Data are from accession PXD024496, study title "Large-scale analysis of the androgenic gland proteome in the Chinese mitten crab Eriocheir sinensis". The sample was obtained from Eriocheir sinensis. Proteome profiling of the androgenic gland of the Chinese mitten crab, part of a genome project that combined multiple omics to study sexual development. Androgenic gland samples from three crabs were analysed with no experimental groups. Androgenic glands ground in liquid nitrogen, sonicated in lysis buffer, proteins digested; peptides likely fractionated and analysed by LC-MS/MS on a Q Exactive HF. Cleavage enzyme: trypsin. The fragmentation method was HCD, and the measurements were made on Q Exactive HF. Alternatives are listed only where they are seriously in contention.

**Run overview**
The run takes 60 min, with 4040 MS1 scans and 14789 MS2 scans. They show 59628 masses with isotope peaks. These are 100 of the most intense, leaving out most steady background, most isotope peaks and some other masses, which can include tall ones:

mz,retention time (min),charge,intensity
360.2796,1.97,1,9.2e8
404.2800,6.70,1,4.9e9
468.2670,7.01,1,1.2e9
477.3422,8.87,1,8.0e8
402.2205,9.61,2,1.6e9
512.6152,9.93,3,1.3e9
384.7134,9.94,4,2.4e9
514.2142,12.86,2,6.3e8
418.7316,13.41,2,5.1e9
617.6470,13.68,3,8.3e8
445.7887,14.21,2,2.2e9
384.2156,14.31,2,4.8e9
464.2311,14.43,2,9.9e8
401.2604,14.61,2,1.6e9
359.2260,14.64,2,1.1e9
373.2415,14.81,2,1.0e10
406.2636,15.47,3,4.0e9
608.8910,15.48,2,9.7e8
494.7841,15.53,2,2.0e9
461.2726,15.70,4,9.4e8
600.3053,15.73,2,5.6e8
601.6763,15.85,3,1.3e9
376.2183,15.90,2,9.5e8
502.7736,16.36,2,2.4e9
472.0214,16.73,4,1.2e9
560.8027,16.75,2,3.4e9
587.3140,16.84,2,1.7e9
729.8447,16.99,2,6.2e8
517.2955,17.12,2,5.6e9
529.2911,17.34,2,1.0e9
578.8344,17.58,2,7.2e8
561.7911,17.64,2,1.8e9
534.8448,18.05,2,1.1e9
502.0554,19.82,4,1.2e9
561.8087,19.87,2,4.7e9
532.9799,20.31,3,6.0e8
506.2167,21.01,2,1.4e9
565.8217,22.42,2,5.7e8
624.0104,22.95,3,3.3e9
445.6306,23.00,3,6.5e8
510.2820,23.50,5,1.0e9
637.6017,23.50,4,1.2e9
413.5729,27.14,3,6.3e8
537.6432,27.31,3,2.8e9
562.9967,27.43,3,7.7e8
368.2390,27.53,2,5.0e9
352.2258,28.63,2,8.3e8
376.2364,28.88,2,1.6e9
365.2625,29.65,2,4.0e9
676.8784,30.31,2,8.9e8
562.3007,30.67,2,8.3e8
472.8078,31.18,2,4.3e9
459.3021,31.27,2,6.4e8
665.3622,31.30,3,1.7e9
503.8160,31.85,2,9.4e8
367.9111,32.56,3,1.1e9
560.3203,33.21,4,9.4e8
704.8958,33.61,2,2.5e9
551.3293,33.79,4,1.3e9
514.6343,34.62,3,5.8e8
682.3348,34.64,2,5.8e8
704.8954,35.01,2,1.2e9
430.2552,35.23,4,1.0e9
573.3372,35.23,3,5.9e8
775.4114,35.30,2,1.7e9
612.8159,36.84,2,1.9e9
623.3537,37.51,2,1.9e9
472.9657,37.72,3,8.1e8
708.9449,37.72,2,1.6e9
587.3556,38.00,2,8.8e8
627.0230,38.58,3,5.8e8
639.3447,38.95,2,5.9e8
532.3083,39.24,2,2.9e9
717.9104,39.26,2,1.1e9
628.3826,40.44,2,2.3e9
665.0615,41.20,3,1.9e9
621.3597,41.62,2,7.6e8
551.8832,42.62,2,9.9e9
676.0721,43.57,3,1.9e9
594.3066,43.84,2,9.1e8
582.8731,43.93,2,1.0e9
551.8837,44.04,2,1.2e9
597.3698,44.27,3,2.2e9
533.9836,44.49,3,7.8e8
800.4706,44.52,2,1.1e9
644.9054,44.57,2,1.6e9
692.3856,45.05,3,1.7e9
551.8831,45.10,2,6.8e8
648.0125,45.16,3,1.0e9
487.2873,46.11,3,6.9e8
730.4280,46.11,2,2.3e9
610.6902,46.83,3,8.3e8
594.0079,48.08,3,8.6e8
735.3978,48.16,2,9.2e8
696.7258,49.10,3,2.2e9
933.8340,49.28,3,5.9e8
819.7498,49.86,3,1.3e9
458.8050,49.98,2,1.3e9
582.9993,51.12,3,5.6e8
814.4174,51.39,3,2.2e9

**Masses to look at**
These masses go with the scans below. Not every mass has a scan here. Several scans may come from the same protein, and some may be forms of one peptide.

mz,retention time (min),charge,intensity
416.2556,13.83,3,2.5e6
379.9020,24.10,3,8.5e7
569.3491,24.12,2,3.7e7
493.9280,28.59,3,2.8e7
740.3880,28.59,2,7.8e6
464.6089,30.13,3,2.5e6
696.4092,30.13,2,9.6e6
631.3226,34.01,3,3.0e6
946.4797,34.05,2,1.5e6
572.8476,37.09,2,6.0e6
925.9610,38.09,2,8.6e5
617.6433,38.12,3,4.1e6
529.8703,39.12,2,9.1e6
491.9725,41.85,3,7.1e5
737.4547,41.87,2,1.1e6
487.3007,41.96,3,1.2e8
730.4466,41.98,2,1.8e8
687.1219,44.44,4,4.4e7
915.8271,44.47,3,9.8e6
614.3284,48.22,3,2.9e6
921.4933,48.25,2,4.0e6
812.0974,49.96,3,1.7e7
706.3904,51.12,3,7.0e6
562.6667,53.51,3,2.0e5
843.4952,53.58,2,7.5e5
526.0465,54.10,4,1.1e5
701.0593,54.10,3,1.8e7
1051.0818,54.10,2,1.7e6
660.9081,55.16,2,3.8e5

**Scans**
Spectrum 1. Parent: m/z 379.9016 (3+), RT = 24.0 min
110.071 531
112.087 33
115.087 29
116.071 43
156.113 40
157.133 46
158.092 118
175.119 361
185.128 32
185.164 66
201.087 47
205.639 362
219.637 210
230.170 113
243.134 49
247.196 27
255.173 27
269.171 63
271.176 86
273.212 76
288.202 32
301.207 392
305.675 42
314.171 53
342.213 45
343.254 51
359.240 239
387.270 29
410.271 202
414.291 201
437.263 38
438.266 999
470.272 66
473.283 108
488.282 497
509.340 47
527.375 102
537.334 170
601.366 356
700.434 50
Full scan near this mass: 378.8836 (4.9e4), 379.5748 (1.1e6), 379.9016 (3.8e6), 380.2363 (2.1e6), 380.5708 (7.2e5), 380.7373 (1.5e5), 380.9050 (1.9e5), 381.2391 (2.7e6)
Annotated peaks: y1 at 175.119 | y2 at 288.202 | y3 at 359.240 | y4 at 488.282 | y5 at 601.366 | y6 at 700.434 | b1 at 301.207 | b2 at 438.266 | b2++ at 219.637 | b3 at 537.334 | b3++ at 269.171 | y1-NH3 at 158.092 | y2-NH3 at 271.176 | y3-NH3 at 342.213 | y4-H2O at 470.272 | a1 at 273.212 | a2 at 410.271 | a3 at 509.340 | int(AL-CO) at 157.133 | int(AL) at 185.128 | int(EA) at 201.087 | int(IE) at 243.134 | int(IEA) at 314.171 | immonium H at 110.071 | immonium R-NH3 at 112.087 | cleaved tag at 230.170
Top candidate: [TMT6plex]-AHVIEALR (99%)
Source protein: Large ribosomal subunit protein uL16 (A0A2D1N4Z9, Eriocheir sinensis)

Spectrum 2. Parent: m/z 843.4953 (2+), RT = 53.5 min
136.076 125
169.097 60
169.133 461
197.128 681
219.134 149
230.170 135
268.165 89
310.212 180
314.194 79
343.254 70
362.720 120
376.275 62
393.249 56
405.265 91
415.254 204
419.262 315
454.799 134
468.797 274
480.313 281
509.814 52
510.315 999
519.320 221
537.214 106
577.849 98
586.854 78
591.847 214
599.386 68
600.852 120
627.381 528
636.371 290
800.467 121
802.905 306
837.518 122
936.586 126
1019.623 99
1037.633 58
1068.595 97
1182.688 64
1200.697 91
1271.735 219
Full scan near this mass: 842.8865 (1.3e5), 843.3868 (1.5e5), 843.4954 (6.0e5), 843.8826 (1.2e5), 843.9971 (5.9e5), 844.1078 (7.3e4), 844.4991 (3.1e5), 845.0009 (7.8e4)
Annotated peaks: y2 at 219.134 | y4 at 415.254 | b1 at 343.254 | b2 at 480.313 | b3 at 627.381 | b5 at 837.518 | b6 at 936.586 | b6++ at 468.797 | b7 at 1037.633 | b7++ at 519.320 | b8 at 1200.697 | b8++ at 600.852 | b9 at 1271.735 | b9++ at 636.371 | b7-H2O at 1019.623 | b7-H2O++ at 510.315 | b8-H2O at 1182.688 | b8-H2O++ at 591.847 | a3 at 599.386 | int(AP) at 169.097 | int(PV-CO) at 169.133 | int(PV) at 197.128 | int(APV) at 268.165 | int(PLV) at 310.212 | immonium Y at 136.076 | cleaved tag at 230.170
Top candidate: [TMT6plex]-IHFPLVTYAPVIS (99%)
Source protein: Tubulin alpha chain (TUBA, A0A1L1WPD3, Eriocheir sinensis)

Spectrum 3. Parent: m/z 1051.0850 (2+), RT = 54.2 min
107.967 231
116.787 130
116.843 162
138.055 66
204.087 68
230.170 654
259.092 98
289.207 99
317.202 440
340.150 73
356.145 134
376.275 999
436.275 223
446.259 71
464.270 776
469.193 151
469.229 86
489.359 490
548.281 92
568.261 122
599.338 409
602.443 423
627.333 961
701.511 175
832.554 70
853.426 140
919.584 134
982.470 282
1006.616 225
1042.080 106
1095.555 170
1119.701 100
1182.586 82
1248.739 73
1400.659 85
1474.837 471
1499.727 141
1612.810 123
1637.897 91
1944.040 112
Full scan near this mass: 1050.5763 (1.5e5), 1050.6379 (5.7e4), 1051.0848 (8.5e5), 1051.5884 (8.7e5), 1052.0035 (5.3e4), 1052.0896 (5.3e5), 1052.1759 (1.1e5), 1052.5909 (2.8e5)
Annotated peaks: y1 at 376.275 | y2 at 489.359 | y3 at 602.443 | y4 at 701.511 | y5 at 832.554 | y6 at 919.584 | y7 at 1006.616 | y8 at 1119.701 | y9 at 1248.739 | y11 at 1474.837 | y12 at 1637.897 | b1 at 317.202 | b2 at 464.270 | b3 at 627.333 | b5 at 853.426 | b6 at 982.470 | b7 at 1095.555 | b8 at 1182.586 | b10 at 1400.659 | b11 at 1499.727 | b12 at 1612.810 | b2-H2O at 446.259 | a1 at 289.207 | a2 at 436.275 | a3 at 599.338 | parent-H2O++ at 1042.080 | int(EE) at 259.092 | int(PEE) at 356.145 | int(PEEI) at 469.229 | cleaved tag at 230.170
Top candidate: [TMT6plex]-SFYPEEISSMVLIK[TMT6plex] (99%)
Source protein: Heat shock 70 kDa protein cognate 4 (HSP70, B5AMI7, Eriocheir sinensis)

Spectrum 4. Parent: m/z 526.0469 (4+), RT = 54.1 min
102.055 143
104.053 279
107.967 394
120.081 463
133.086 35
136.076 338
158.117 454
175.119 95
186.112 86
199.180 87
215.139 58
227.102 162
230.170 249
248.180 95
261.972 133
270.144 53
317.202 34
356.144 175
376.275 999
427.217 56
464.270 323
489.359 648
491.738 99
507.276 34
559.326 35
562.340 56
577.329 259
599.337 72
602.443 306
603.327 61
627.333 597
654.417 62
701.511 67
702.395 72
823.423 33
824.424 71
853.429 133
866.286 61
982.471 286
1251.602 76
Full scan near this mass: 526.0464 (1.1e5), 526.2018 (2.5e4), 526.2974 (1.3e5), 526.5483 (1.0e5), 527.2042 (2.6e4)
Same neutral mass as scan 3, at another charge and at about the same time. Shared peaks include that scan's b2, b3, b5, b6, y1, y2, y3 and y4.
Annotated peaks: y1 at 376.275 | y2 at 489.359 | y3 at 602.443 | y4 at 701.511 | b1 at 317.202 | b2 at 464.270 | b3 at 627.333 | b5 at 853.429 | b6 at 982.471 | b9-H2O at 1251.602 | a3 at 599.337 | int(PE) at 227.102 | int(PEE) at 356.144 | immonium E at 102.055 | immonium M at 104.053 | immonium F at 120.081 | immonium Y at 136.076 | cleaved tag at 230.170
Top candidate: [TMT6plex]-SFYPEEISSMVLIK[TMT6plex] (99%)
Source protein: Heat shock 70 kDa protein cognate 4 (HSP70, B5AMI7, Eriocheir sinensis)

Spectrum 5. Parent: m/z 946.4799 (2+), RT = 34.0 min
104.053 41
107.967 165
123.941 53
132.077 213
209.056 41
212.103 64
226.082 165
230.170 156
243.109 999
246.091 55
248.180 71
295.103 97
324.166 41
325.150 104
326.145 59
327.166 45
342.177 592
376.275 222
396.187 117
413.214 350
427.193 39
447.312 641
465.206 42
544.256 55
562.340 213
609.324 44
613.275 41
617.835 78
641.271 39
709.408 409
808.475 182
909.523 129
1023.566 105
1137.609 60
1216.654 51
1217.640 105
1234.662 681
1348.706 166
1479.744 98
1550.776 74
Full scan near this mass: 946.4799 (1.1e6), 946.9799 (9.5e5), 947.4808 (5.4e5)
Annotated peaks: y1 at 376.275 | y2 at 447.312 | y3 at 562.340 | y4 at 709.408 | y5 at 808.475 | y6 at 909.523 | y7 at 1023.566 | y8 at 1137.609 | y9 at 1234.662 | y9++ at 617.835 | y10 at 1348.706 | y11 at 1479.744 | y12 at 1550.776 | b2 at 243.109 | b3 at 342.177 | b4 at 413.214 | b5 at 544.256 | y9-H2O at 1216.654 | y9-NH3 at 1217.640 | y9-NH3++ at 609.324 | b2-NH3 at 226.082 | b3-H2O at 324.166 | b3-NH3 at 325.150 | b4-NH3 at 396.187 | b6-NH3 at 641.271 | int(NP) at 212.103 | int(MN) at 246.091 | int(NPN) at 326.145 | int(PNNT) at 427.193 | immonium M at 104.053 | cleaved tag at 230.170
Top candidate: NQVAMNPNNTVFDAK[TMT6plex] (99%)
Source protein: Heat shock 70 kDa protein cognate 4 (HSP70, B5AMI7, Eriocheir sinensis)

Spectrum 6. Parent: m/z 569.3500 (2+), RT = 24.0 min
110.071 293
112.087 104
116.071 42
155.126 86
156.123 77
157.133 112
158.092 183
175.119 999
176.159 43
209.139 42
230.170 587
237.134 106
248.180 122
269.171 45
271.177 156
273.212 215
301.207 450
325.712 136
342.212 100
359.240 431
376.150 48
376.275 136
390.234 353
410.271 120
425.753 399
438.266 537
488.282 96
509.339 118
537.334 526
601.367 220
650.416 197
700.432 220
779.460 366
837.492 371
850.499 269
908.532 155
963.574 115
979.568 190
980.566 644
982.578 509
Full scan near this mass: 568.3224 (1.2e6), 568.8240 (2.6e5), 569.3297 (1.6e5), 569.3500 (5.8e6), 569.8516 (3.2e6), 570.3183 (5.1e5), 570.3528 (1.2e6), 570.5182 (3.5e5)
The same neutral mass as scan 1, in a different charge state and at about the same time. Recurring here: scan 1's b1, b2, b3, y1, y3, y4, y5 and y6.
Annotated peaks: y1 at 175.119 | y3 at 359.240 | y4 at 488.282 | y5 at 601.367 | y6 at 700.432 | y7 at 837.492 | b1 at 301.207 | b2 at 438.266 | b3 at 537.334 | b4 at 650.416 | b4++ at 325.712 | b5 at 779.460 | b5++ at 390.234 | b6 at 850.499 | b6++ at 425.753 | b7 at 963.574 | y1-NH3 at 158.092 | y2-NH3 at 271.177 | y3-NH3 at 342.212 | a1 at 273.212 | a2 at 410.271 | a3 at 509.339 | int(HV-CO) at 209.139 | int(HV) at 237.134 | immonium H at 110.071 | immonium R-NH3 at 112.087 | cleaved tag at 230.170
Top candidate: [TMT6plex]-AHVIEALR (99%)
Source protein: Large ribosomal subunit protein uL16 (A0A2D1N4Z9, Eriocheir sinensis)

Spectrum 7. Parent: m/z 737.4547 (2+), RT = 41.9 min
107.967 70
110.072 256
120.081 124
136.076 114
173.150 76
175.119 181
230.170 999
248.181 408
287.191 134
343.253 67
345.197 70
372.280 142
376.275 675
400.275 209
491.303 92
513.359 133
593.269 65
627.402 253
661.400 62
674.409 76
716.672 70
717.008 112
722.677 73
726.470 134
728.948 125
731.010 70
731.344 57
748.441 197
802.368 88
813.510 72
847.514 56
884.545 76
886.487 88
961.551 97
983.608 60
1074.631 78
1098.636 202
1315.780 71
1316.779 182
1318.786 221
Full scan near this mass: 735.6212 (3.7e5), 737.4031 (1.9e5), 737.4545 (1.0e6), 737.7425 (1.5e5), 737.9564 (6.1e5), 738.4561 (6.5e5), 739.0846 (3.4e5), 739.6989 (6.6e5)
Annotated peaks: y1 at 376.275 | y2 at 491.303 | y5 at 748.441 | y6 at 847.514 | y7 at 961.551 | y8 at 1074.631 | b1 at 287.191 | b2 at 400.275 | b3 at 513.359 | b4 at 627.402 | b5 at 726.470 | b6 at 813.510 | b7 at 884.545 | b8 at 983.608 | b9 at 1098.636 | a2 at 372.280 | parent-NH3++ at 728.948 | cleaved tag at 230.170
Top candidate: [TMT6plex]-GILNVSAVDK[TMT6plex] (99%)
Source protein: Heat shock 70 kDa protein cognate 4 (HSP70, B5AMI7, Eriocheir sinensis)

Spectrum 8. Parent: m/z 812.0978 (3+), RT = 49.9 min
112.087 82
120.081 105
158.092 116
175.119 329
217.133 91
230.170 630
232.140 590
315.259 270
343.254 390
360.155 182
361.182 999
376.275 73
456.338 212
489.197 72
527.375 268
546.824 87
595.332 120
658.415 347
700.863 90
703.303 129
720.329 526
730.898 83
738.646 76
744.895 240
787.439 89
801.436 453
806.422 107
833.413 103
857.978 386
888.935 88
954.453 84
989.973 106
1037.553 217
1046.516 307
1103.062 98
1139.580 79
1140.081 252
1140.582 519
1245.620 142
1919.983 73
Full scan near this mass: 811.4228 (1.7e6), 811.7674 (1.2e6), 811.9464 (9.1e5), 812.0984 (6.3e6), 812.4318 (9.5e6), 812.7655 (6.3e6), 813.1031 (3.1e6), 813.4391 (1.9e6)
Annotated peaks: y1 at 175.119 | y2 at 232.140 | y3 at 361.182 | y6 at 720.329 | y7 at 833.413 | y12 at 1245.620 | y16++ at 888.935 | y17++ at 954.453 | y18++ at 989.973 | y19++ at 1046.516 | b1 at 343.254 | b2 at 456.338 | b3 at 527.375 | b4 at 658.415 | b8++ at 595.332 | b12++ at 744.895 | b13++ at 801.436 | b14++ at 857.978 | b17++ at 1037.553 | y1-NH3 at 158.092 | y6-NH3 at 703.303 | b11-NH3++ at 700.863 | a1 at 315.259 | parent-NH3+++ at 806.422 | int(PFD) at 360.155 | int(PFDE) at 489.197 | immonium R-NH3 at 112.087 | immonium F at 120.081 | cleaved tag at 230.170
Top candidate: [TMT6plex]-ILAMPYRDGNGALIPFDEGR (75%)

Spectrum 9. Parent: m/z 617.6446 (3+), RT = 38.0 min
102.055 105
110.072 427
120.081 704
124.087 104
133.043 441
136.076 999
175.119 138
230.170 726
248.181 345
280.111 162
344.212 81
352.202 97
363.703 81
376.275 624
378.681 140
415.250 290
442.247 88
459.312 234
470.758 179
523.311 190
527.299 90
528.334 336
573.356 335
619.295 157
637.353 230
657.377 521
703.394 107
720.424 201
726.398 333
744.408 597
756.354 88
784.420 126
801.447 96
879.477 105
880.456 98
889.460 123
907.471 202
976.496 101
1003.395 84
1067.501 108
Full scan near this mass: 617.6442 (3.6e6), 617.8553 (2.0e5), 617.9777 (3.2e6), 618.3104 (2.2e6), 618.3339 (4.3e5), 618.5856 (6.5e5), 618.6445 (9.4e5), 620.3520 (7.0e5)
Annotated peaks: y1 at 376.275 | y2 at 523.311 | y3 at 637.353 | y4 at 784.420 | b1 at 344.212 | b2 at 415.250 | b3 at 528.334 | b4 at 657.377 | b5 at 744.408 | b6 at 907.471 | b7 at 1067.501 | y2-CH4SO at 459.312 | y3-CH4SO at 573.356 | y4-CH4SO at 720.424 | y5-CH4SO at 880.456 | b5-H2O at 726.398 | b6-H2O at 889.460 | a6 at 879.477 | immonium E at 102.055 | immonium F at 120.081 | immonium C(cam) at 133.043 | immonium Y at 136.076 | cleaved tag at 230.170
Top candidate: [TMT6plex]-NALESYC[Carbamidomethyl]FNM[Oxidation]K[TMT6plex] (99%)
Source protein: Heat shock 70 kDa protein cognate 4 (HSP70, B5AMI7, Eriocheir sinensis)

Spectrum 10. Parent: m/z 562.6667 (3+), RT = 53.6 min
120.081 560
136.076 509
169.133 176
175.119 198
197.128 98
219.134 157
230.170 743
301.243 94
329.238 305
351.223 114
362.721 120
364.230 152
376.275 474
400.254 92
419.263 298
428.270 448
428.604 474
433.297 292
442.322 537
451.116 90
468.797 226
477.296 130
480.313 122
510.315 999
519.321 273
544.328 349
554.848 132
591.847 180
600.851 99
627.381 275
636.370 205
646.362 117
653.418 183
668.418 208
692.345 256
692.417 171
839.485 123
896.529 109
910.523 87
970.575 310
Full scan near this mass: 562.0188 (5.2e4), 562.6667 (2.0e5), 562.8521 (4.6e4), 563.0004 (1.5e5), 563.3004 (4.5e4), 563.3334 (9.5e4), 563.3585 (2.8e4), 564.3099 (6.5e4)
Same neutral mass as scan 2, in a different charge state and at about the same time. Shared peaks include scan 2's b2, b3, b6++, b7++, b8++, b9++ and y2.
Annotated peaks: y2 at 219.134 | b2 at 480.313 | b3 at 627.381 | b4++ at 362.721 | b5++ at 419.263 | b6++ at 468.797 | b7++ at 519.321 | b8++ at 600.851 | b9++ at 636.370 | b7-H2O++ at 510.315 | b8-H2O++ at 591.847 | immonium F at 120.081 | immonium Y at 136.076 | cleaved tag at 230.170
Top candidate: [TMT6plex]-IHFPLVTYAPVIS (99%)
Source protein: Tubulin alpha chain (TUBA, A0A1L1WPD3, Eriocheir sinensis)

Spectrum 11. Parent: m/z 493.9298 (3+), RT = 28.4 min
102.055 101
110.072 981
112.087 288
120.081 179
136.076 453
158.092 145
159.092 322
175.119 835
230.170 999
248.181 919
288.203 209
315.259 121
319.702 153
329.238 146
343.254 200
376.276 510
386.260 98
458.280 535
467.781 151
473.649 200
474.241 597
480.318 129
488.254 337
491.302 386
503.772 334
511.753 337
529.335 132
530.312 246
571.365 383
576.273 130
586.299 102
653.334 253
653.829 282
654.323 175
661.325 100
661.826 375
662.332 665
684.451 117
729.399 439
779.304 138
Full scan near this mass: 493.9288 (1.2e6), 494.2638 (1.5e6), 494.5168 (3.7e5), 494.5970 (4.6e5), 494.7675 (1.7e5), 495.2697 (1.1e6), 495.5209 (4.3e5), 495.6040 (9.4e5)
Annotated peaks: y1 at 175.119 | y4 at 474.241 | y9++ at 511.753 | y10++ at 576.273 | b1 at 329.238 | b2 at 458.280 | b3 at 571.365 | b4 at 684.451 | y1-NH3 at 158.092 | y7-NH3 at 779.304 | parent-NH3+++ at 488.254 | immonium E at 102.055 | immonium R-NH3 at 112.087 | cleaved tag at 230.170
Top candidate: [TMT6plex]-VEIIANDQGNR plus a sodium ion in place of a proton (+21.982 Da), site not determined (90%)
Source protein: Heat shock 70 kDa protein cognate 4 (HSP70, B5AMI7, Eriocheir sinensis)

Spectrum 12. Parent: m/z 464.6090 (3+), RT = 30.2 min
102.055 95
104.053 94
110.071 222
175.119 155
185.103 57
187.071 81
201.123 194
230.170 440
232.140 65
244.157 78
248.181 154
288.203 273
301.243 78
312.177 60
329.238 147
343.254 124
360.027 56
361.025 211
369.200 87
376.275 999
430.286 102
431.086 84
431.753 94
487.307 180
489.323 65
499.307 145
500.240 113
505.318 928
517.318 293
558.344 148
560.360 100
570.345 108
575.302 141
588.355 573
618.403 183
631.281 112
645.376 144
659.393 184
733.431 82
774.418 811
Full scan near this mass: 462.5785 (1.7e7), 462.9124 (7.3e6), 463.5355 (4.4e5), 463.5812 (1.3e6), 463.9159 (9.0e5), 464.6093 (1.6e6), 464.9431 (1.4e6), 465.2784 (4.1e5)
Annotated peaks: y1 at 376.275 | y2 at 505.318 | y3 at 618.403 | y4 at 733.431 | b1 at 329.238 | b2 at 430.286 | b3 at 517.318 | b4 at 588.355 | b5 at 659.393 | b6 at 774.418 | y2-H2O at 487.307 | y2-H2O++ at 244.157 | b3-H2O at 499.307 | b4-H2O at 570.345 | a1 at 301.243 | a3 at 489.323 | a4 at 560.360 | int(AD) at 187.071 | immonium E at 102.055 | cleaved tag at 230.170
Top candidate: [TMT6plex]-VTSAADLEK[TMT6plex] (99%)
Source protein: Serine proteinase inhibitor-3 (A0A0N6WA16, Eriocheir sinensis)

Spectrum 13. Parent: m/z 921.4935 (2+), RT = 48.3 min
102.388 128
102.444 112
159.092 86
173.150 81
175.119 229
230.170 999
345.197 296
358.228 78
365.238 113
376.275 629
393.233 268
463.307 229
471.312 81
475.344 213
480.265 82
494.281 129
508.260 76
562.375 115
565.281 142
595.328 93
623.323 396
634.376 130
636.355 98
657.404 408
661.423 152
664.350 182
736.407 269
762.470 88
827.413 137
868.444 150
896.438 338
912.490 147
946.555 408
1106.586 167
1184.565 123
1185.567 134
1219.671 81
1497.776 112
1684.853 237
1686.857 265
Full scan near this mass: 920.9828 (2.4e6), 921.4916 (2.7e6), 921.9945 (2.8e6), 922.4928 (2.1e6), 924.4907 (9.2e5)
Annotated peaks: y1 at 175.119 | y6 at 657.404 | b1 at 345.197 | b2 at 508.260 | b3 at 565.281 | b4 at 664.350 | b5 at 827.413 | b8 at 1184.565 | a2 at 480.265 | a4 at 636.355 | cleaved tag at 230.170 | b8 iso1 at 1185.567
Top candidate: [TMT6plex]-DYGVYLEDQGIALR via the M+1 peak (90%)
Source protein: thioredoxin-dependent peroxiredoxin (Prx4, A0A7G3WD95, Eriocheir sinensis)

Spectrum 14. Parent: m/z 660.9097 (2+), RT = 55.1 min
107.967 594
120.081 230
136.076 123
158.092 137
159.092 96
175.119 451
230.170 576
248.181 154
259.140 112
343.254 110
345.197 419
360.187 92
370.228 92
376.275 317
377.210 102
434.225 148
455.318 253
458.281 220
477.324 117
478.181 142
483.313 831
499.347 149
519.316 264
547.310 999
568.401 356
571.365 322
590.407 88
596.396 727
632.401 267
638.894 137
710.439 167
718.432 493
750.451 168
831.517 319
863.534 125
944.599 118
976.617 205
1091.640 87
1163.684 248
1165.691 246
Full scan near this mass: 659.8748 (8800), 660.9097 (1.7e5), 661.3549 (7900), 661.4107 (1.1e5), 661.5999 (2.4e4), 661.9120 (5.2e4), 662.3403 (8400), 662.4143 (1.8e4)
Annotated peaks: y1 at 175.119 | y3 at 377.210 | y6 at 750.451 | y7 at 863.534 | y8 at 976.617 | b1 at 345.197 | b2 at 458.281 | b3 at 571.365 | b4 at 718.432 | b5 at 831.517 | b6 at 944.599 | y1-NH3 at 158.092 | y2-NH3 at 259.140 | y3-NH3 at 360.187 | immonium F at 120.081 | cleaved tag at 230.170
Top candidate: [TMT6plex]-DLLFILTTR (99%)
Source protein: DNA damage-binding protein 1 (DDB1, A0A1L5YR24, Eriocheir sinensis)

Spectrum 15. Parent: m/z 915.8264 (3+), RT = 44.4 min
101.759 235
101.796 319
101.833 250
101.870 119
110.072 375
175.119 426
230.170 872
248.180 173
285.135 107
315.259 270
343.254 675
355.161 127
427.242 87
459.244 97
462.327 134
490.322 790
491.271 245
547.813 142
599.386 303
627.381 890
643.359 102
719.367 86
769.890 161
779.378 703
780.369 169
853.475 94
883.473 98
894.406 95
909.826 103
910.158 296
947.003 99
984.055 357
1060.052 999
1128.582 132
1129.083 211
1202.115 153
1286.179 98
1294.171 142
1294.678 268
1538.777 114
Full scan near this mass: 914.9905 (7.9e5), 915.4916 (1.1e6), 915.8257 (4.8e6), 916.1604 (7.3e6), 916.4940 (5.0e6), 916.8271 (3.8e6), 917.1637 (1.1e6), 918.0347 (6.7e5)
Annotated peaks: y1 at 175.119 | y7 at 779.378 | y8 at 894.406 | y11++ at 719.367 | y12 at 1538.777 | y12++ at 769.890 | y15++ at 947.003 | y17++ at 1060.052 | y18++ at 1128.582 | y19++ at 1202.115 | b1 at 343.254 | b2 at 490.322 | b3 at 627.381 | b5 at 853.475 | b5++ at 427.242 | b6++ at 491.271 | b7++ at 547.813 | b13++ at 984.055 | b19++ at 1286.179 | a1 at 315.259 | a2 at 462.327 | a3 at 599.386 | parent-H2O+++ at 909.826 | parent-NH3+++ at 910.158 | int(FH) at 285.135 | int(PEQ) at 355.161 | immonium H at 110.072 | cleaved tag at 230.170 | y18++ iso1 at 1129.083
Top candidate: [TMT6plex]-LFHPEQLITGK[TMT6plex]EDAANNYAR (99%)
Source protein: Tubulin alpha chain (TUBA, A0A1L1WPD3, Eriocheir sinensis)

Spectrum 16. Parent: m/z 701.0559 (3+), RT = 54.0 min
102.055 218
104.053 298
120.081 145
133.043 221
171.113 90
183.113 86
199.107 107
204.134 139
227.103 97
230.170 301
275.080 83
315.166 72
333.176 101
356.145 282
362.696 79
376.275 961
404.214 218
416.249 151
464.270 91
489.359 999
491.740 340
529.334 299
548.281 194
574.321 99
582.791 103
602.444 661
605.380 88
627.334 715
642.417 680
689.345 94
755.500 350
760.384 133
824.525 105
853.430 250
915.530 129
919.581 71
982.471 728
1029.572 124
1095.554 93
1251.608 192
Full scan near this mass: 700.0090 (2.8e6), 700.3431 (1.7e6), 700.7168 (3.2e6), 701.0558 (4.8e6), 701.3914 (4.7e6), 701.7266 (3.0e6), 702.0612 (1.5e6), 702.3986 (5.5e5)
Same neutral mass as scan 3, in a different charge state and at about the same time. The peaks in common include scan 3's b3, b5, b6, b7, y1, y2, y3 and y6.
Annotated peaks: y1 at 376.275 | y2 at 489.359 | y3 at 602.444 | y6 at 919.581 | b2 at 464.270 | b3 at 627.334 | b5 at 853.430 | b6 at 982.471 | b7 at 1095.554 | b9-H2O at 1251.608 | int(PE-CO) at 199.107 | int(PE) at 227.103 | int(PEE) at 356.145 | immonium E at 102.055 | immonium M at 104.053 | immonium F at 120.081 | cleaved tag at 230.170
Top candidate: [TMT6plex]-SFYPEEISSMVLIK[TMT6plex] (99%)
Source protein: Heat shock 70 kDa protein cognate 4 (HSP70, B5AMI7, Eriocheir sinensis)

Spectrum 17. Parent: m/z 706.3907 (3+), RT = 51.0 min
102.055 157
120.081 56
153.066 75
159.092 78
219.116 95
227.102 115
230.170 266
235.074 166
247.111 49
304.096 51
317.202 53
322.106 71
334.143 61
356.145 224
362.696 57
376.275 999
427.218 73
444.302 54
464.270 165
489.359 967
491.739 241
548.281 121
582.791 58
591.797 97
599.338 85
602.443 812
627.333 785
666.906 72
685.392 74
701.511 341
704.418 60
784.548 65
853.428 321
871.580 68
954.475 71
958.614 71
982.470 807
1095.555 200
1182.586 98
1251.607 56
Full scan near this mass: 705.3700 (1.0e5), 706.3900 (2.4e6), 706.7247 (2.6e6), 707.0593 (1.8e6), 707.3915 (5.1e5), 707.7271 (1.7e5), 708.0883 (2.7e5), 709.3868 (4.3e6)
Compared with scan 4, this peptide measures about 15.99 Da heavier. Shared peaks include scan 4's b2, b3, b5, b6, y1, y2, y3 and y4.
Annotated peaks: y1 at 376.275 | y2 at 489.359 | y3 at 602.443 | y4 at 701.511 | b1 at 317.202 | b2 at 464.270 | b3 at 627.333 | b5 at 853.428 | b6 at 982.470 | b7 at 1095.555 | b8 at 1182.586 | y5-CH4SO at 784.548 | y6-CH4SO at 871.580 | y7-CH4SO at 958.614 | b9-H2O at 1251.607 | a3 at 599.338 | a6 at 954.475 | int(M[Oxidation]V-CO) at 219.116 | int(PE) at 227.102 | int(SM[Oxidation]) at 235.074 | int(M[Oxidation]V) at 247.111 | int(SSM[Oxidation]-H2O) at 304.096 | int(SSM[Oxidation]) at 322.106 | int(SM[Oxidation]V) at 334.143 | int(PEE) at 356.145 | immonium E at 102.055 | immonium F at 120.081 | cleaved tag at 230.170
Top candidate: [TMT6plex]-SFYPEEISSM[Oxidation]VLIK[TMT6plex] (99%)
Source protein: Heat shock 70 kDa protein cognate 4 (HSP70, B5AMI7, Eriocheir sinensis)

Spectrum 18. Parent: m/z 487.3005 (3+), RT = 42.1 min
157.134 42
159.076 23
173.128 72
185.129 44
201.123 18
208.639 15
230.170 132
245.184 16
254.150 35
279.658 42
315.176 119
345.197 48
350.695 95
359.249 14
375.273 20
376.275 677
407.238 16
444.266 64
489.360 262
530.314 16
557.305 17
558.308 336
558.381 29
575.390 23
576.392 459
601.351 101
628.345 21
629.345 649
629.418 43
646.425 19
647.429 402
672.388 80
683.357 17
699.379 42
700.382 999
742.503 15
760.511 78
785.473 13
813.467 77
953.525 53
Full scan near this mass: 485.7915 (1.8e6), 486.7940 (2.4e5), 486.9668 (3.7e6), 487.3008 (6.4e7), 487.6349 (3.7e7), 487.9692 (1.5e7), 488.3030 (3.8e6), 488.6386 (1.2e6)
Annotated peaks: y1 at 376.275 | y2 at 489.360 | y2++ at 245.184 | y3 at 576.392 | y4 at 647.429 | y5 at 760.511 | b1 at 345.197 | b2 at 444.266 | b3 at 558.308 | b4 at 629.345 | b5 at 700.382 | b6 at 813.467 | y1-NH3 at 359.249 | y3-H2O at 558.381 | y4-H2O at 629.418 | y5-H2O at 742.503 | b5-NH3 at 683.357 | b8-H2O at 953.525 | a3 at 530.314 | a4 at 601.351 | a5 at 672.388 | a6 at 785.473 | int(AI-CO) at 157.134 | int(AS) at 159.076 | int(SI-CO) at 173.128 | int(AI) at 185.129 | int(SI) at 201.123 | cleaved tag at 230.170
Top candidate: [TMT6plex]-DVNAAIASIK[TMT6plex] (99%)
Source protein: a variant or close relative of Tubulin alpha chain (TUBA, A0A1L1WPD3, Eriocheir sinensis)

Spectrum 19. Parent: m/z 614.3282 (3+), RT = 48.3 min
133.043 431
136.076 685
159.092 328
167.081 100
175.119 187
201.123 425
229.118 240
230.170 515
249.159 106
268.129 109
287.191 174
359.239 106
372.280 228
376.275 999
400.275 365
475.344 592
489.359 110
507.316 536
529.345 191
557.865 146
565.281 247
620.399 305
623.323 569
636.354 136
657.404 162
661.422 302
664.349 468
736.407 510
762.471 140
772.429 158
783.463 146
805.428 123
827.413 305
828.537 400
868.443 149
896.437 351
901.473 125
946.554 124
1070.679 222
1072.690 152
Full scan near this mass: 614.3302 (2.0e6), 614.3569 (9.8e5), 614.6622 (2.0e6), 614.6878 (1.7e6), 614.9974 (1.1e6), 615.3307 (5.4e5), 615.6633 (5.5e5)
Annotated peaks: y1 at 175.119 | y3 at 359.239 | y5 at 529.345 | y6 at 657.404 | y7 at 772.429 | y8 at 901.473 | b3 at 565.281 | b4 at 664.349 | b5 at 827.413 | a4 at 636.354 | immonium Y at 136.076 | cleaved tag at 230.170
Top candidate: [TMT6plex]-DYGVYLEDQGIALR (99%)
Source protein: thioredoxin-dependent peroxiredoxin (Prx4, A0A7G3WD95, Eriocheir sinensis)

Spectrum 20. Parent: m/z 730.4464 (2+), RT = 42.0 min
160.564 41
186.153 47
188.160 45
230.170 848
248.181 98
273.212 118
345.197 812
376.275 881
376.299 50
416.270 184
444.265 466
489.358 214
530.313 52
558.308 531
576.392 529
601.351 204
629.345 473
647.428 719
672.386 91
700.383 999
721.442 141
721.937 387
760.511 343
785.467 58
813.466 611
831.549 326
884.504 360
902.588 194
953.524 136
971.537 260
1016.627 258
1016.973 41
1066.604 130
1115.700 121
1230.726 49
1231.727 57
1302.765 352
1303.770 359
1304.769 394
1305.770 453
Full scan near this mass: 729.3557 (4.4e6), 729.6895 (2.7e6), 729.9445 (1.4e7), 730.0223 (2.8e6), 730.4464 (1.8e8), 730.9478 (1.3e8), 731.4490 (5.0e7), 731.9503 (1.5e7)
The same neutral mass as scan 18, at another charge and at about the same time. The peaks in common include scan 18's b4, b5, b6, y1, y2, y3, y4 and y5.
Annotated peaks: y1 at 376.275 | y2 at 489.358 | y3 at 576.392 | y4 at 647.428 | y5 at 760.511 | y6 at 831.549 | y7 at 902.588 | y8 at 1016.627 | y9 at 1115.700 | b1 at 345.197 | b2 at 444.265 | b3 at 558.308 | b4 at 629.345 | b5 at 700.383 | b6 at 813.466 | b7 at 884.504 | b8 at 971.537 | b8-H2O at 953.524 | b9-H2O at 1066.604 | a2 at 416.270 | a3 at 530.313 | a4 at 601.351 | a5 at 672.386 | a6 at 785.467 | parent-H2O++ at 721.442 | parent-NH3++ at 721.937 | cleaved tag at 230.170
Top candidate: [TMT6plex]-DVNAAIASIK[TMT6plex] (99%)
Source protein: a variant or close relative of Tubulin alpha chain (TUBA, A0A1L1WPD3, Eriocheir sinensis)

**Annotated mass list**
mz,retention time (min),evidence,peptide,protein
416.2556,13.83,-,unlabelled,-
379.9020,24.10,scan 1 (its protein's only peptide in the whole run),[TMT6plex]-AHVIEALR,Large ribosomal subunit protein uL16 (A0A2D1N4Z9) (rests on one peptide)
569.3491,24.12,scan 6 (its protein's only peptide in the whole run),[TMT6plex]-AHVIEALR,Large ribosomal subunit protein uL16 (A0A2D1N4Z9) (rests on one peptide)
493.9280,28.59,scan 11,"[TMT6plex]-VEIIANDQGNR, carrying a sodium ion in place of a proton (+21.982 Da) at an undetermined site",HSP70
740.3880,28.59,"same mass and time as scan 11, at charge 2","[TMT6plex]-VEIIANDQGNR plus a sodium ion in place of a proton (+21.982 Da), site not determined",HSP70
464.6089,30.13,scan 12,[TMT6plex]-VTSAADLEK[TMT6plex],Serine proteinase inhibitor-3 (A0A0N6WA16)
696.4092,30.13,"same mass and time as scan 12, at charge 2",[TMT6plex]-VTSAADLEK[TMT6plex],Serine proteinase inhibitor-3 (A0A0N6WA16)
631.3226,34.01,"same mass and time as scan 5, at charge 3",NQVAMNPNNTVFDAK[TMT6plex],HSP70
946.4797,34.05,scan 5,NQVAMNPNNTVFDAK[TMT6plex],HSP70
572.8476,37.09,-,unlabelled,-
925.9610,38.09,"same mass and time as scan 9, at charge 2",[TMT6plex]-NALESYC[Carbamidomethyl]FNM[Oxidation]K[TMT6plex],HSP70
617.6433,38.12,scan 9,[TMT6plex]-NALESYC[Carbamidomethyl]FNM[Oxidation]K[TMT6plex],HSP70
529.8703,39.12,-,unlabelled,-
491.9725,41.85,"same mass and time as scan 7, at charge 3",[TMT6plex]-GILNVSAVDK[TMT6plex],HSP70
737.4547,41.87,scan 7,[TMT6plex]-GILNVSAVDK[TMT6plex],HSP70
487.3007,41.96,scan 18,[TMT6plex]-DVNAAIASIK[TMT6plex],a variant or close relative of TUBA
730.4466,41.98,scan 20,[TMT6plex]-DVNAAIASIK[TMT6plex],a variant or close relative of TUBA
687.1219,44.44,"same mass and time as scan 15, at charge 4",[TMT6plex]-LFHPEQLITGK[TMT6plex]EDAANNYAR,TUBA
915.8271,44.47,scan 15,[TMT6plex]-LFHPEQLITGK[TMT6plex]EDAANNYAR,TUBA
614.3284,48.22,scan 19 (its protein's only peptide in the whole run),[TMT6plex]-DYGVYLEDQGIALR,Prx4 (rests on one peptide)
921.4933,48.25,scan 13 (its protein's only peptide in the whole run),[TMT6plex]-DYGVYLEDQGIALR via the M+1 peak,Prx4 (rests on one peptide)
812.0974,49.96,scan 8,[TMT6plex]-ILAMPYRDGNGALIPFDEGR (uncertain),-
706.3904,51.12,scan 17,[TMT6plex]-SFYPEEISSM[Oxidation]VLIK[TMT6plex],HSP70
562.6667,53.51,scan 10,[TMT6plex]-IHFPLVTYAPVIS,TUBA
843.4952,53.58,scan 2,[TMT6plex]-IHFPLVTYAPVIS,TUBA
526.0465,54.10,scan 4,[TMT6plex]-SFYPEEISSMVLIK[TMT6plex],HSP70
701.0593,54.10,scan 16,[TMT6plex]-SFYPEEISSMVLIK[TMT6plex],HSP70
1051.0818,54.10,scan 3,[TMT6plex]-SFYPEEISSMVLIK[TMT6plex],HSP70
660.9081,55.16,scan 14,[TMT6plex]-DLLFILTTR,DDB1

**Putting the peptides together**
- Scans 2, 10, 15, 18 and 20: 3 peptides of Tubulin alpha chain (TUBA, A0A1L1WPD3, Eriocheir sinensis) or of its close relatives.
- Scans 3, 4, 5, 7, 9, 11, 16 and 17: 5 peptides of Heat shock 70 kDa protein cognate 4 (HSP70, B5AMI7, Eriocheir sinensis). These scans cover residues 26-36, 57-71, 113-126, 484-493 and 540-550 of its 650 residues.